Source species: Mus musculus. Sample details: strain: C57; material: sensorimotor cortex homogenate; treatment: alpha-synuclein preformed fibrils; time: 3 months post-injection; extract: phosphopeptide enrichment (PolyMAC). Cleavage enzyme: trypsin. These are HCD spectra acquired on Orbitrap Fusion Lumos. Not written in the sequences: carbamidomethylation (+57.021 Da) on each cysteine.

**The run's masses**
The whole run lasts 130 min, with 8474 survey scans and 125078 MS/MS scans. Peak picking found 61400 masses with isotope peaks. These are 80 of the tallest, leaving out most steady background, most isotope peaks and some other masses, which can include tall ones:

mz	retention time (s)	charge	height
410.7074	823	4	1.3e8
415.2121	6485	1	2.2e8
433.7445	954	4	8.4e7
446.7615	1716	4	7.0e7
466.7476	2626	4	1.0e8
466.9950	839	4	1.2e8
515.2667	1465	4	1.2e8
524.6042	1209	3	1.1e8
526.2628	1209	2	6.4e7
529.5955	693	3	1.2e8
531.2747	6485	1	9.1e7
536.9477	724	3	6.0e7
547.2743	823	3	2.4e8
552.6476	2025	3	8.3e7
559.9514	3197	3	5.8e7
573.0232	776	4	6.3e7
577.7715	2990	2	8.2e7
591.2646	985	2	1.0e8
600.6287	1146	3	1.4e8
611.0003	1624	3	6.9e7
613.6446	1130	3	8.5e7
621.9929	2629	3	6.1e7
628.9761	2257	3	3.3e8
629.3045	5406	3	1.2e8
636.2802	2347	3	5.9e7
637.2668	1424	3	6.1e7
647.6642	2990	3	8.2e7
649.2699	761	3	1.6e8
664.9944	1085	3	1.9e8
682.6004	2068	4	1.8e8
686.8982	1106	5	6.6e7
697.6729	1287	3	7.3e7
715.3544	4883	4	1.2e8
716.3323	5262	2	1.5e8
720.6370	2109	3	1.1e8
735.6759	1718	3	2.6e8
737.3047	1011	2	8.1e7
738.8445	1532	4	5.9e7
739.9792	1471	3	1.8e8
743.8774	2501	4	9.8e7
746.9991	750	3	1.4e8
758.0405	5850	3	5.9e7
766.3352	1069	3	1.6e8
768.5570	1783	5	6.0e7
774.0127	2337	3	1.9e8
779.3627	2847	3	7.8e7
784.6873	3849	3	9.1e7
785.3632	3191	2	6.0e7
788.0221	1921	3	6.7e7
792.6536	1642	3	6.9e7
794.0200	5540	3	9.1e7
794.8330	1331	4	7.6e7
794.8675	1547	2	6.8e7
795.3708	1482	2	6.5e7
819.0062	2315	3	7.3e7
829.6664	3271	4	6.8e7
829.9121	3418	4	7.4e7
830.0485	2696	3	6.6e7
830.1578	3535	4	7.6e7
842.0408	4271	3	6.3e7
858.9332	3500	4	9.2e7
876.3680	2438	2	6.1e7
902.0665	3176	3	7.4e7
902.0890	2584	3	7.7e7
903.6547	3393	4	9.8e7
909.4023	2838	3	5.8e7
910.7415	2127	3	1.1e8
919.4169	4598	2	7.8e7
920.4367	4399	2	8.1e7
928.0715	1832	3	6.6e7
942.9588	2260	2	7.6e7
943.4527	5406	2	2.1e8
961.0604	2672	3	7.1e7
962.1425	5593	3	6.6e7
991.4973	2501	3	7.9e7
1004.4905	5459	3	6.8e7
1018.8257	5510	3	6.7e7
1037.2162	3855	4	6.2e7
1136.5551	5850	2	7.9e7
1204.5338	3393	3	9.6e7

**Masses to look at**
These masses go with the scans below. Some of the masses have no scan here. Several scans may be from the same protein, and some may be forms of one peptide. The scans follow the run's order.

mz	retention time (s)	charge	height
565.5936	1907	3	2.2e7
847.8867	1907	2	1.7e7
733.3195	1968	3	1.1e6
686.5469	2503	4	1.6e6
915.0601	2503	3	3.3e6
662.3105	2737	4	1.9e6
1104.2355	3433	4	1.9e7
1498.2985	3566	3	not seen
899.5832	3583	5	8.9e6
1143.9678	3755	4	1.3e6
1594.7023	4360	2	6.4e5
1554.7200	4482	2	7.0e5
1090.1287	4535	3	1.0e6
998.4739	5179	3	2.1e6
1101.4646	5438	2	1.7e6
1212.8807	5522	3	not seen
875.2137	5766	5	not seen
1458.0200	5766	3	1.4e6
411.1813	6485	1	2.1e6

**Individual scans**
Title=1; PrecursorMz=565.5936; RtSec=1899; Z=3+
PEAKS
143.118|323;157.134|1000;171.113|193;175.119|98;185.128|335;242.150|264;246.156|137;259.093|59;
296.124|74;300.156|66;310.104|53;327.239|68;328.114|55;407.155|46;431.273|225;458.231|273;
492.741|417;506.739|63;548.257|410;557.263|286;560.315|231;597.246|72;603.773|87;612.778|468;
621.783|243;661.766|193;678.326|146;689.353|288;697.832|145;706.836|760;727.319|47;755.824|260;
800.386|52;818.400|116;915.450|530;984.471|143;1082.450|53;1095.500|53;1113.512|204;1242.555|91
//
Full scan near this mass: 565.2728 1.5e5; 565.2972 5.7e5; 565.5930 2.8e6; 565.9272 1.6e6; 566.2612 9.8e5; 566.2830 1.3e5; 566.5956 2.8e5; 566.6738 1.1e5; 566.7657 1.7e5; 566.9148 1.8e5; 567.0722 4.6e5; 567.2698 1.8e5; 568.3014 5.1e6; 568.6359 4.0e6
Peptide: ALGLEES[Phospho]PEEEGKAR
Estimated confidence: 99%
Runners-up: none found
Protein: Microtubule-associated protein 1A (Map1a, Q9QYR6)
Matched peaks: 143.118 is LG-CO internal, 157.134 is a2, 171.113 is LG internal, 175.119 is y1, 185.128 is b2, 242.150 is b3, 246.156 is y2, 259.093 is EE internal, 300.156 is GLE internal, 431.273 is y4, 458.231 is y8++, 492.741 is y9-H3PO4++, 557.263 is y10-H3PO4++, 560.315 is y5, 597.246 is y10-H2O++, 621.783 is y11-H3PO4++, 661.766 is y11-H2O++, 678.326 is y12-H3PO4++, 689.353 is y6, 706.836 is y13-H3PO4++, 727.319 is y12++, 755.824 is y13++, 800.386 is y7-H2O, 818.400 is y7, 915.450 is y8, 984.471 is y9-H3PO4, 1082.450 is y9, 1113.512 is y10-H3PO4, 1242.555 is y11-H3PO4

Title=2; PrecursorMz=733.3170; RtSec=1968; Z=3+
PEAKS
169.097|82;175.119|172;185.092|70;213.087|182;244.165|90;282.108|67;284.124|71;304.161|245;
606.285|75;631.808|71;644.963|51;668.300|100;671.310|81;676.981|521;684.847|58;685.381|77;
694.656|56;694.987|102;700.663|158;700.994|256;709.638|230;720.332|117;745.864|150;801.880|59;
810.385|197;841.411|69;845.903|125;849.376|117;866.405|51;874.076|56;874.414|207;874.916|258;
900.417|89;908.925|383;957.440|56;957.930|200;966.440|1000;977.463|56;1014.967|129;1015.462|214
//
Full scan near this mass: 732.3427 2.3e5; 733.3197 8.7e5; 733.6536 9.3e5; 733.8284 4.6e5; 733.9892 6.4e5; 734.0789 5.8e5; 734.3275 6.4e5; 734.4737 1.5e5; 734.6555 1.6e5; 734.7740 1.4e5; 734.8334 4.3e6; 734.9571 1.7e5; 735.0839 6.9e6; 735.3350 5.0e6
Peptide: APDS[Phospho]GAEVEREKETWEER
Estimated confidence: 99%
Runners-up: none found
Protein: Microtubule-associated protein 1A (Map1a, Q9QYR6)
Matched peaks: 169.097 is b2, 175.119 is y1, 185.092 is PD-CO internal, 213.087 is PD internal, 284.124 is b3, 304.161 is y2, 631.808 is y9++, 700.663 is precursor-H3PO4+++, 700.994 is precursor-H3PO4+++ 13C, 709.638 is y17+++, 720.332 is y5, 745.864 is y11++, 801.880 is y12-NH3++, 810.385 is y12++, 845.903 is y13++, 849.376 is y6, 874.414 is y14++, 874.916 is y14++ 13C, 908.925 is y15-H3PO4++, 966.440 is y16-H3PO4++, 977.463 is y7, 1014.967 is y17-H3PO4++, 1015.462 is y17-H3PO4++ 13C

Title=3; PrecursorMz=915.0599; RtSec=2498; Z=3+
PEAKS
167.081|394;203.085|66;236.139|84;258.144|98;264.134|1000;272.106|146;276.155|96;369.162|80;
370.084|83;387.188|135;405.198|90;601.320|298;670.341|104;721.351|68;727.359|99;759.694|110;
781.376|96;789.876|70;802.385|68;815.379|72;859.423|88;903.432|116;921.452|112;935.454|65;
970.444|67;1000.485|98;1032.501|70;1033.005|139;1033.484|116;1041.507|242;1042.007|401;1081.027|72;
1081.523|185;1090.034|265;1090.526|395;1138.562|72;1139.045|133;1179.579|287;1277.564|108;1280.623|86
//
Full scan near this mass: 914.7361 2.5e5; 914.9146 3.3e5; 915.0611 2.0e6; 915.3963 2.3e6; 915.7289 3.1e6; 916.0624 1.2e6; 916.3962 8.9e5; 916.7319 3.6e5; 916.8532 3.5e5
Peptide: MAS[Phospho]PPPSGPPSAAHTPFHQS[Phospho]PVEEK
Estimated confidence: 90%
Runners-up: none found
Protein: Microtubule-associated protein 1A (Map1a, Q9QYR6)
Matched peaks: 203.085 is b2, 258.144 is y2-H2O, 272.106 is b3-H3PO4, 276.155 is y2, 369.162 is b4-H3PO4, 370.084 is b3, 387.188 is y3-H2O, 405.198 is y3, 601.320 is y5, 670.341 is y6-H3PO4, 935.454 is y8-H3PO4, 1041.507 is y20-H3PO4++, 1042.007 is y20-H3PO4++ 13C, 1090.034 is y21-H3PO4++, 1138.562 is y22-H3PO4++, 1179.579 is y10-H3PO4, 1277.564 is y10, 1280.623 is y11-H3PO4

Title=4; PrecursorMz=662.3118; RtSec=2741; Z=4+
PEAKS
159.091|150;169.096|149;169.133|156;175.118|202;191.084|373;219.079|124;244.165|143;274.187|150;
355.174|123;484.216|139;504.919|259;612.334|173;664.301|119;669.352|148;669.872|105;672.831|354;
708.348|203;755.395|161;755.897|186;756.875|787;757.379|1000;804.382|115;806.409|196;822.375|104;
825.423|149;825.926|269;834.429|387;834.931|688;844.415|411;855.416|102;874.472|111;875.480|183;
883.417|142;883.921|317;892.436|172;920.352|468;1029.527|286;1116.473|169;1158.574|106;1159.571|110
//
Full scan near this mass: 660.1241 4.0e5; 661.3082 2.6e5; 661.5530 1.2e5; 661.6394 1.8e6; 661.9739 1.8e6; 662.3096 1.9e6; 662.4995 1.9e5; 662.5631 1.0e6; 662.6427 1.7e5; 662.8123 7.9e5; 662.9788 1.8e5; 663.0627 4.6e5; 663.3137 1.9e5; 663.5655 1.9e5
Peptide: ETS[Phospho]PTRGEPVPAWEGKSPEQEVR
Estimated confidence: 80%
Runners-up: ETSPT[Phospho]RGEPVPAWEGKSPEQEVR - 10%; ET[Phospho]SPTRGEPVPAWEGKSPEQEVR - 10%
The doubt is over which residue is modified.
Protein: Microtubule-associated protein 1A (Map1a, Q9QYR6)
Matched peaks, assuming the first: 159.091 is imm W, 169.096 is PA internal, 175.118 is y1, 274.187 is y2, 355.174 is PAW internal, 484.216 is PAWE internal, 504.919 is y13+++, 672.831 is y11++, 708.348 is y12++, 756.875 is y13++, 757.379 is y6, 806.409 is y14++, 844.415 is y7, 920.352 is b8-H2O, 1029.527 is y9, 1116.473 is b10-H2O, 1158.574 is y10, 1159.571 is y21-H3PO4++

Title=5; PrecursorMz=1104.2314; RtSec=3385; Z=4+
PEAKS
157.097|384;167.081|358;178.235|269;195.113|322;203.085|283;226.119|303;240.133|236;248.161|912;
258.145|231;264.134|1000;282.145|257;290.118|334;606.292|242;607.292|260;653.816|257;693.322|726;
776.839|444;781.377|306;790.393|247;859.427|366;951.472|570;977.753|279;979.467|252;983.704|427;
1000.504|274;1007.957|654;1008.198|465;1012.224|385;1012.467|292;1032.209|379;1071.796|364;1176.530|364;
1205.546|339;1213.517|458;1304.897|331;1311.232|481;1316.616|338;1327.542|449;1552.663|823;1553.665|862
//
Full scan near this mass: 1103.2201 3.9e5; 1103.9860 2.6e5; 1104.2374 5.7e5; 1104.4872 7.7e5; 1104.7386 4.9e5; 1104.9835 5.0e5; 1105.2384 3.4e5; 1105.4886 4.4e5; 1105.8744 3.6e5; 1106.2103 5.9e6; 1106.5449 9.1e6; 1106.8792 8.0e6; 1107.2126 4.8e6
Peptide: MASPPPSGPPSAAHTPFHQS[Phospho]PVEEKSEPQDFQEDSWGDTK as its M+1 isotope
Estimated confidence: 30%
Runners-up: MASPPPSGPPSAAHT[Phospho]PFHQSPVEEKSEPQDFQEDSWGDTK as its M+1 isotope - 15%; MASPPPS[Phospho]GPPSAAHTPFHQSPVEEKSEPQDFQEDSWGDTK as its M+1 isotope - 5%; MASPPPSGPPS[Phospho]AAHTPFHQSPVEEKSEPQDFQEDSWGDTK as its M+1 isotope - 5%
The doubt is over which residue is modified.
Protein: Microtubule-associated protein 1A (Map1a, Q9QYR6), if the peptide is right
Matched peaks, assuming the first: 203.085 is b2, 248.161 is y2, 264.134 is SPP-H2O internal, 282.145 is SPP internal, 290.118 is b3, 606.292 is y5, 607.292 is y5 13C, 693.322 is y6, 776.839 is y13++, 1327.542 is y11, 1552.663 is y13, 1553.665 is y13 13C

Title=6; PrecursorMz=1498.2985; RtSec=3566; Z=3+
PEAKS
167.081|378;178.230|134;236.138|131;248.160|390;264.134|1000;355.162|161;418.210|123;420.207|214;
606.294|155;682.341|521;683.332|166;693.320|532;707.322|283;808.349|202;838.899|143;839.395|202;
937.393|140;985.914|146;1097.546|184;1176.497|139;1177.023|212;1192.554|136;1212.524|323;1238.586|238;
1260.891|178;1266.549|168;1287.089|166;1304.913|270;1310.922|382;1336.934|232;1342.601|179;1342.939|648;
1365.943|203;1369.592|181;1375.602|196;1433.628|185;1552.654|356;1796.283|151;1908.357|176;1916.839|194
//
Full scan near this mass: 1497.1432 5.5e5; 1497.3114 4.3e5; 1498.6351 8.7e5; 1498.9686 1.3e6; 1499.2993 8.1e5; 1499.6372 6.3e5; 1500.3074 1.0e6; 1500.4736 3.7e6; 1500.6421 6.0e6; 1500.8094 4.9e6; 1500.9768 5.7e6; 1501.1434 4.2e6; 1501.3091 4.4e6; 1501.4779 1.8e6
Peptide: MAS[Phospho]PPPSGPPSAAHTPFHQS[Phospho]PVEEKSEPQDFQEDSWGDTK
Estimated confidence: 35%
Runners-up: MAS[Phospho]PPPSGPPSAAHT[Phospho]PFHQSPVEEKSEPQDFQEDSWGDTK - 15%; MAS[Phospho]PPPSGPPSAAHTPFHQSPVEEKS[Phospho]EPQDFQEDSWGDTK - 15%; MASPPPS[Phospho]GPPSAAHTPFHQS[Phospho]PVEEKSEPQDFQEDSWGDTK - 5%
The doubt is over which residue is modified.
Protein: Microtubule-associated protein 1A (Map1a, Q9QYR6), if the peptide is right
Matched peaks, assuming the first: 248.160 is y2, 355.162 is EPQ internal, 420.207 is y4, 606.294 is y5, 693.320 is y6, 707.322 is b8-H3PO4, 808.349 is y7, 937.393 is y8, 1212.524 is y10, 1552.654 is y13, 1796.283 is y31++, 1916.839 is y34++

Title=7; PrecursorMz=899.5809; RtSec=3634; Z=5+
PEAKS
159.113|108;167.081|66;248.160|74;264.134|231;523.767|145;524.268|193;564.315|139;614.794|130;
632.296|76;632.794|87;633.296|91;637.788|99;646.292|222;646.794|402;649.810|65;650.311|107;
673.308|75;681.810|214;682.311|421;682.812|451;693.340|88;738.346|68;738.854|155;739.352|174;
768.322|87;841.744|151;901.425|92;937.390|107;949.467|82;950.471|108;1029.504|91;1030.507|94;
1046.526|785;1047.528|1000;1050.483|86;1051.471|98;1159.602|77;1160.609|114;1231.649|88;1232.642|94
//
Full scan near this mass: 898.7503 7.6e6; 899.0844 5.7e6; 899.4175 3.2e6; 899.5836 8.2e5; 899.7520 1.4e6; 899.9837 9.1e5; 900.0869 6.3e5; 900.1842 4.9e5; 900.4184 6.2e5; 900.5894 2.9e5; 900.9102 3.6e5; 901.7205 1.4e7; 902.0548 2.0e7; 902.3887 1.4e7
Peptide: unassigned

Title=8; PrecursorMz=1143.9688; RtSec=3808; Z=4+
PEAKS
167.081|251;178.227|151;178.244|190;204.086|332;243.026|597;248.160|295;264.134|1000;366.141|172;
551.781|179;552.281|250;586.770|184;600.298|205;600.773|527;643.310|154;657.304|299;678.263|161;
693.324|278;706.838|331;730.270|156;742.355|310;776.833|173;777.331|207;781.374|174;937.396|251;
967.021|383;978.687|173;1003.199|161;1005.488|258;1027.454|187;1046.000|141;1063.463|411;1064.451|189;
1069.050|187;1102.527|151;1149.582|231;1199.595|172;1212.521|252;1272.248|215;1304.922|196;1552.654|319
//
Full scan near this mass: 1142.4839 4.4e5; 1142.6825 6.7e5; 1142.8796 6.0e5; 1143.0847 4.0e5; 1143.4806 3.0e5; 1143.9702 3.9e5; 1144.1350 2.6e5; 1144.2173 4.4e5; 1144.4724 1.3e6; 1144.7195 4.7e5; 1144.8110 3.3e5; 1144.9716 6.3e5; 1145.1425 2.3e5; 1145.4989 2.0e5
Peptide: MAS[Phospho]PPPSGPPSAAHT[Phospho]PFHQS[Phospho]PVEEKSEPQDFQEDSWGDTK
Estimated confidence: 10%
Runners-up: MAS[Phospho]PPPS[Phospho]GPPSAAHTPFHQS[Phospho]PVEEKSEPQDFQEDSWGDTK - 5%; MAS[Phospho]PPPSGPPSAAHTPFHQS[Phospho]PVEEKS[Phospho]EPQDFQEDSWGDTK - 5%; MAS[Phospho]PPPSGPPS[Phospho]AAHTPFHQS[Phospho]PVEEKSEPQDFQEDSWGDTK - 5%
The doubt is over which residue is modified.
Protein: Microtubule-associated protein 1A (Map1a, Q9QYR6), if the peptide is right
Matched peaks, assuming the first: 248.160 is y2, 693.324 is y6, 730.270 is b7-H2O, 776.833 is y13++, 777.331 is y13++ 13C, 937.396 is y8, 1212.521 is y10, 1552.654 is y13

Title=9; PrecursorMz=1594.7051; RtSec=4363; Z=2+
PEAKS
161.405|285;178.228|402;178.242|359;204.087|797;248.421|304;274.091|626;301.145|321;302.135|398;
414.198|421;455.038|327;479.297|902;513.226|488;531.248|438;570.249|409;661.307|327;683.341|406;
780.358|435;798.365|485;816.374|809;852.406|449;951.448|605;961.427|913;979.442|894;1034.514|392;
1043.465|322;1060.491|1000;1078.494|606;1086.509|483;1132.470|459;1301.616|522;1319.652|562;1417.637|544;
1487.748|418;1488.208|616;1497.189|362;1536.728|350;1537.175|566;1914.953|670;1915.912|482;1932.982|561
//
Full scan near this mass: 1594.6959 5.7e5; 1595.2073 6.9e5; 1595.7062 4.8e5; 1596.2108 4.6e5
Peptide: TEATQGLDYVPSAGTIS[Phospho]PTSS[Phospho]LEEDKGFK
Estimated confidence: 40%
Runners-up: TEATQGLDYVPSAGTIS[Phospho]PTS[Phospho]SLEEDKGFK - 30%; TEATQGLDYVPSAGTIS[Phospho]PT[Phospho]SSLEEDKGFK - 10%
The doubt is over which residue is modified.
Protein: Microtubule-associated protein 1A (Map1a, Q9QYR6), if the peptide is right
Matched peaks, assuming the first: 302.135 is b3, 414.198 is QGLD internal, 479.297 is y4, 513.226 is b5-H2O, 531.248 is b5, 570.249 is b6-H2O, 683.341 is b7-H2O, 798.365 is b8-H2O, 816.374 is b8, 852.406 is y7, 951.448 is a9, 961.427 is b9-H2O, 979.442 is b9, 1034.514 is y9-H3PO4, 1060.491 is b10-H2O, 1078.494 is b10, 1132.470 is y9, 1319.652 is y12-H3PO4, 1417.637 is y12

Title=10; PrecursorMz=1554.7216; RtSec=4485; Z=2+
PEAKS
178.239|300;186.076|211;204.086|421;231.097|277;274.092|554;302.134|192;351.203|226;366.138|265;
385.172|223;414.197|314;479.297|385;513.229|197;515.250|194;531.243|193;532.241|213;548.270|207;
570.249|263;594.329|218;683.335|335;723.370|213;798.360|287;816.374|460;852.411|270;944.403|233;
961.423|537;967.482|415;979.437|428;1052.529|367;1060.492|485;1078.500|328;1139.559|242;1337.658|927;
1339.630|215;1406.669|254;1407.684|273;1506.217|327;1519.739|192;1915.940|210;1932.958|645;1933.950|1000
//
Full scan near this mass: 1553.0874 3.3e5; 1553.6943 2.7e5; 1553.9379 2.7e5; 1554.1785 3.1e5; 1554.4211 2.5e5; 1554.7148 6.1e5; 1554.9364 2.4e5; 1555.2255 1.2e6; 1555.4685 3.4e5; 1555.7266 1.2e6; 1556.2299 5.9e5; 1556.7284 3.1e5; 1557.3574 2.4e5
Peptide: TEATQGLDYVPSAGTIS[Phospho]PTSSLEEDKGFK
Estimated confidence: 95%
Runners-up: none found
Protein: Microtubule-associated protein 1A (Map1a, Q9QYR6)
Matched peaks: 231.097 is b2, 302.134 is b3, 351.203 is y3, 385.172 is b4-H2O, 414.197 is QGLD internal, 479.297 is y4, 513.229 is b5-H2O, 531.243 is b5, 570.249 is b6-H2O, 594.329 is y5, 683.335 is b7-H2O, 723.370 is y6, 798.360 is b8-H2O, 816.374 is b8, 852.411 is y7, 961.423 is b9-H2O, 979.437 is b9, 1052.529 is y9, 1060.492 is b10-H2O, 1078.500 is b10, 1139.559 is y10, 1337.658 is y12, 1406.669 is y13-H3PO4, 1407.684 is y13-H3PO4 13C, 1932.958 is y19-H3PO4, 1933.950 is y19-H3PO4 13C

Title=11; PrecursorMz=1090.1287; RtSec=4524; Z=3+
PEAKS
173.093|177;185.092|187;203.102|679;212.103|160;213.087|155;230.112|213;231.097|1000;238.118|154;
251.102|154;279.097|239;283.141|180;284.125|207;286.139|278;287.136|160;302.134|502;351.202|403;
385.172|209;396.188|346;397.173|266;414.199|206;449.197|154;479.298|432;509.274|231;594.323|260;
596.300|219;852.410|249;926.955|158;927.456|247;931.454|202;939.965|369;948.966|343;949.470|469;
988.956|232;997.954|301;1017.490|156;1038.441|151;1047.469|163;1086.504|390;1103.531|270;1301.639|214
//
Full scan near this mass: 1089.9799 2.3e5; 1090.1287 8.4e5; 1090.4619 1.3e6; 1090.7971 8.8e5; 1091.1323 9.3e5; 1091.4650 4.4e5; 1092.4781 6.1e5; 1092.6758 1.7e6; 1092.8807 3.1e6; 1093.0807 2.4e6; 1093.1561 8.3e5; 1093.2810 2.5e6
Peptide: none found

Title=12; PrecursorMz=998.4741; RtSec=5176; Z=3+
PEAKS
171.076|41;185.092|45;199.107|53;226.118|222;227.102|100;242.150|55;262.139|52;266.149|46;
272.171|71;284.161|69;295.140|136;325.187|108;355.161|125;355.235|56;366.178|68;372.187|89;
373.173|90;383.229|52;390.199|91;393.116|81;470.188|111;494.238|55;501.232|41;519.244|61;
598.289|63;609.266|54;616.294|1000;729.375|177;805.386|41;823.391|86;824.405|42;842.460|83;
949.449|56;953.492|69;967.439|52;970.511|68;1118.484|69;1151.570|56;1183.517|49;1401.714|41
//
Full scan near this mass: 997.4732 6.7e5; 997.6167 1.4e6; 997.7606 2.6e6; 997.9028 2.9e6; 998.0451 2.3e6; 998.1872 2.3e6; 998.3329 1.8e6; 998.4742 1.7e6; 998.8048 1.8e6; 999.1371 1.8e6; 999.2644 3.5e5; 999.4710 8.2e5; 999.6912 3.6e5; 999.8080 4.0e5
Peptide: S[Phospho]PQAQDTLGSLAGGQTGCTIQLLPEQDK
Estimated confidence: 95%
Runners-up: none found
Protein: Microtubule-associated protein 1A (Map1a, Q9QYR6)
Matched peaks: 199.107 is PE-CO internal, 226.118 is PQ internal, 227.102 is PE internal, 242.150 is IQ internal, 262.139 is y2, 295.140 is b3-H3PO4, 355.161 is PEQ internal, 355.235 is IQL internal, 366.178 is b4-H3PO4, 372.187 is y3-H2O, 373.173 is y3-NH3, 390.199 is y3, 393.116 is b3, 470.188 is PEQD internal, 494.238 is b5-H3PO4, 501.232 is y4-H2O, 519.244 is y4, 598.289 is y5-H2O, 609.266 is b6-H3PO4, 616.294 is y5, 729.375 is y6, 823.391 is b8-H3PO4, 842.460 is y7, 953.492 is y8-NH3, 967.439 is b10-H3PO4, 970.511 is y8, 1151.570 is b12-H3PO4, 1401.714 is y12

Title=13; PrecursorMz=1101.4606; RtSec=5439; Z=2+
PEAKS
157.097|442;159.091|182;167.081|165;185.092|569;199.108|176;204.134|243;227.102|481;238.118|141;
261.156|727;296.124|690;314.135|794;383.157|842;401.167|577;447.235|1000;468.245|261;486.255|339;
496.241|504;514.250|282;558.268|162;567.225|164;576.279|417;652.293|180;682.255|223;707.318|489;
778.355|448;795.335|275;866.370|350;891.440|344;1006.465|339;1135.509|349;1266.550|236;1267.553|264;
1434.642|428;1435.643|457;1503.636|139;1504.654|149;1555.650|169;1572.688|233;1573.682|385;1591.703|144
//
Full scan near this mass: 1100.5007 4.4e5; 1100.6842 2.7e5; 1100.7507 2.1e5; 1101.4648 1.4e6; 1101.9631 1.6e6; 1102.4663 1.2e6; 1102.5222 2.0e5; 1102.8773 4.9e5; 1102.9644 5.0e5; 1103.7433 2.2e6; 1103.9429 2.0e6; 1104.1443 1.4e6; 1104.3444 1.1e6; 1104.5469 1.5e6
Peptide: SPESLSS[Phospho]PAMEDLAMEWGGK
Estimated confidence: 75%
Runners-up: SPESLS[Phospho]SPAMEDLAMEWGGK - 25%
The doubt is over which residue is modified.
Protein: Microtubule-associated protein 1A (Map1a, Q9QYR6)
Matched peaks, assuming the first: 157.097 is a2, 159.091 is imm W, 167.081 is b2-H2O, 185.092 is b2, 199.108 is PE-CO internal, 204.134 is y2, 227.102 is PE internal, 261.156 is y3, 296.124 is b3-H2O, 314.135 is b3, 383.157 is b4-H2O, 401.167 is b4, 447.235 is y4, 486.255 is a5, 496.241 is b5-H2O, 514.250 is b5, 558.268 is y5-H2O, 576.279 is y5, 707.318 is y6, 778.355 is y7, 891.440 is y8, 1006.465 is y9, 1135.509 is y10, 1266.550 is y11, 1267.553 is y11 13C, 1434.642 is y13, 1435.643 is y13 13C

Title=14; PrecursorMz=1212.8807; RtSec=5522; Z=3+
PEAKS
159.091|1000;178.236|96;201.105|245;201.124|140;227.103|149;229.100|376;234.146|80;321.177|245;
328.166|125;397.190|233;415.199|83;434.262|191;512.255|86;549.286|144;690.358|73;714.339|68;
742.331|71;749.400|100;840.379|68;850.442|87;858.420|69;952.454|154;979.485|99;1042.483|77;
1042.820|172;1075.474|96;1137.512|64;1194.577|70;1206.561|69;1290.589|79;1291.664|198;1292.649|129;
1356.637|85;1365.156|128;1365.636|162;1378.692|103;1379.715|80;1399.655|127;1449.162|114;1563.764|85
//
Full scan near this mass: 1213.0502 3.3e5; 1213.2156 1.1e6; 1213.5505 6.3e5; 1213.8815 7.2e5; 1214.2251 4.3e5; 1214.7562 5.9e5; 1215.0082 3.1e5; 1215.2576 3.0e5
Peptide: DLWPMVS[Phospho]PEDTQSLSFSEESPSKETSLDISSK
Estimated confidence: 45%
Runners-up: DLWPMVSPEDTQSLSFS[Phospho]EESPSKETSLDISSK - 10%; DLWPMVSPEDTQSLS[Phospho]FSEESPSKETSLDISSK - 10%; DLWPMVSPEDTQS[Phospho]LSFSEESPSKETSLDISSK - 10%
The doubt is over which residue is modified.
Protein: Microtubule-associated protein 1A (Map1a, Q9QYR6), if the peptide is right
Matched peaks, assuming the first: 159.091 is imm W, 201.105 is PM-CO internal, 201.124 is a2, 227.103 is PE internal, 229.100 is PM internal, 234.146 is y2, 321.177 is y3, 328.166 is PMV internal, 397.190 is b3-H2O, 415.199 is b3, 434.262 is y4, 512.255 is b4, 549.286 is y5, 749.400 is y7, 850.442 is y8, 979.485 is y9, 1291.664 is y12, 1378.692 is y13

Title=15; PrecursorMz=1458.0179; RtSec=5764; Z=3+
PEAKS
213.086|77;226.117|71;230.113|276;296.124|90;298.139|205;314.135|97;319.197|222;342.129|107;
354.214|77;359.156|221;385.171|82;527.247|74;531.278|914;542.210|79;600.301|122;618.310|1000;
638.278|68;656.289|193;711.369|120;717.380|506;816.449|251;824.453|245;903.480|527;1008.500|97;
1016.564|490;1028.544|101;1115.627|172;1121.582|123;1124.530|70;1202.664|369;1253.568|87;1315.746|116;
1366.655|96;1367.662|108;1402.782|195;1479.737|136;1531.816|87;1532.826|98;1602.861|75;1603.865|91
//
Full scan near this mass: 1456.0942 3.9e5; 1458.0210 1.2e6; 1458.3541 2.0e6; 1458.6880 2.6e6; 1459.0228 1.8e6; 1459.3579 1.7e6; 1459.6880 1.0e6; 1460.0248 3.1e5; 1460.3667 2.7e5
Peptide: TQEPAEPQKDELLGFTDQSFS[Phospho]PEDAESLSVLSVVSPDTAK
Estimated confidence: 75%
Runners-up: TQEPAEPQKDELLGFTDQS[Phospho]FSPEDAESLSVLSVVSPDTAK - 15%; TQEPAEPQKDELLGFT[Phospho]DQSFSPEDAESLSVLSVVSPDTAK - 5%
The doubt is over which residue is modified.
Protein: Microtubule-associated protein 1A (Map1a, Q9QYR6)
Matched peaks, assuming the first: 213.086 is b2-NH3, 226.117 is PQ internal, 230.113 is b2, 296.124 is PDT-H2O internal, 298.139 is EPA internal, 314.135 is PDT internal, 319.197 is y3, 342.129 is b3-NH3, 354.214 is PQK internal, 359.156 is b3, 385.171 is PDTA internal, 527.247 is b5, 531.278 is y5, 542.210 is PEDAE internal, 600.301 is y6-H2O, 618.310 is y6, 638.278 is b6-H2O, 656.289 is b6, 711.369 is PQKDEL internal, 717.380 is y7, 816.449 is y8, 903.480 is y9, 1016.564 is y10, 1115.627 is y11, 1124.530 is b10, 1202.664 is y12, 1253.568 is b11, 1315.746 is y13, 1366.655 is b12, 1367.662 is b12 13C, 1402.782 is y14, 1479.737 is b13, 1531.816 is y15, 1532.826 is y15 13C, 1602.861 is y16, 1603.865 is y16 13C

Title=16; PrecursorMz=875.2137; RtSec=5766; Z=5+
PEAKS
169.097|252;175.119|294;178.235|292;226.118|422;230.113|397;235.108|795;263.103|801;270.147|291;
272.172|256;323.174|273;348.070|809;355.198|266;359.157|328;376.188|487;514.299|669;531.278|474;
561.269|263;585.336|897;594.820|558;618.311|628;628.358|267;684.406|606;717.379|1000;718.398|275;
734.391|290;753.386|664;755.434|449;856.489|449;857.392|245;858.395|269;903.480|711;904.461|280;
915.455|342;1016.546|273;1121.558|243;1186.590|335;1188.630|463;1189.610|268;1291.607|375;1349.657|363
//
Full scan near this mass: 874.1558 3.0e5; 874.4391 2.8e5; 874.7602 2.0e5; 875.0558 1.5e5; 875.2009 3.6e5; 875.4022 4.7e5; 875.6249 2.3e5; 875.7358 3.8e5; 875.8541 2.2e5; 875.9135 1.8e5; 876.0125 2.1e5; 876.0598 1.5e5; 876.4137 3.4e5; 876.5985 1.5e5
Peptide: TQEPAEPQKDELLGFTDQSFS[Phospho]PEDAESLSVLSVVSPDTAK
Estimated confidence: 30%
Runners-up: TQEPAEPQKDELLGFTDQSFSPEDAESLS[Phospho]VLSVVSPDTAK - 10%; TQEPAEPQKDELLGFTDQSFSPEDAES[Phospho]LSVLSVVSPDTAK - 10%; TQEPAEPQKDELLGFTDQS[Phospho]FSPEDAESLSVLSVVSPDTAK - 5%
The doubt is over which residue is modified.
Protein: Microtubule-associated protein 1A (Map1a, Q9QYR6), if the peptide is right
Matched peaks, assuming the first: 230.113 is b2, 359.157 is b3, 531.278 is y5, 618.311 is y6, 717.379 is y7, 903.480 is y9, 915.455 is y18-NH3++

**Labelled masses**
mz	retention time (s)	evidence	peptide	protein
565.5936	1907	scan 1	ALGLEES[Phospho]PEEEGKAR	Map1a
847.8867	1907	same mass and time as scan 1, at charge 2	ALGLEES[Phospho]PEEEGKAR	Map1a
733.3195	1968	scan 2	APDS[Phospho]GAEVEREKETWEER	Map1a
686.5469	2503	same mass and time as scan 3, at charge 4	MAS[Phospho]PPPSGPPSAAHTPFHQS[Phospho]PVEEK	Map1a
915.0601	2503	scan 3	MAS[Phospho]PPPSGPPSAAHTPFHQS[Phospho]PVEEK	Map1a
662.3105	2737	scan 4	ETS[Phospho]PTRGEPVPAWEGKSPEQEVR (site uncertain)	Map1a
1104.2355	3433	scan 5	MASPPPSGPPSAAHTPFHQS[Phospho]PVEEKSEPQDFQEDSWGDTK as its M+1 isotope (only a guess)	Map1a, if the peptide is right
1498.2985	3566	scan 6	MAS[Phospho]PPPSGPPSAAHTPFHQS[Phospho]PVEEKSEPQDFQEDSWGDTK (only a guess)	Map1a, if the peptide is right
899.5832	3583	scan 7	no label	-
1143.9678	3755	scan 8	MAS[Phospho]PPPSGPPSAAHT[Phospho]PFHQS[Phospho]PVEEKSEPQDFQEDSWGDTK (only a guess)	Map1a, if the peptide is right
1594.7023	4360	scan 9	TEATQGLDYVPSAGTIS[Phospho]PTSS[Phospho]LEEDKGFK (only a guess)	Map1a, if the peptide is right
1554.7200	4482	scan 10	TEATQGLDYVPSAGTIS[Phospho]PTSSLEEDKGFK	Map1a
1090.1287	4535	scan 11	no label	-
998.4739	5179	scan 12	S[Phospho]PQAQDTLGSLAGGQTGCTIQLLPEQDK	Map1a
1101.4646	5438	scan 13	SPESLSS[Phospho]PAMEDLAMEWGGK (site uncertain)	Map1a
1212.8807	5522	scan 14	DLWPMVS[Phospho]PEDTQSLSFSEESPSKETSLDISSK (only a guess)	Map1a, if the peptide is right
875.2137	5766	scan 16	TQEPAEPQKDELLGFTDQSFS[Phospho]PEDAESLSVLSVVSPDTAK (only a guess)	Map1a, if the peptide is right
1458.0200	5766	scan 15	TQEPAEPQKDELLGFTDQSFS[Phospho]PEDAESLSVLSVVSPDTAK (site uncertain)	Map1a
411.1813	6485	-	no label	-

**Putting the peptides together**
- Scans 1, 2, 3, 4, 10, 12, 13 and 15: 8 peptides of Microtubule-associated protein 1A (Map1a, Q9QYR6). These scans cover residues 608-625, 879-907, 989-1013, 1062-1089, 1113-1152, 1310-1329, 1600-1614 and 1632-1654 of its 2776 residues. Scans 5, 6, 8, 9, 14 and 16 may belong here too.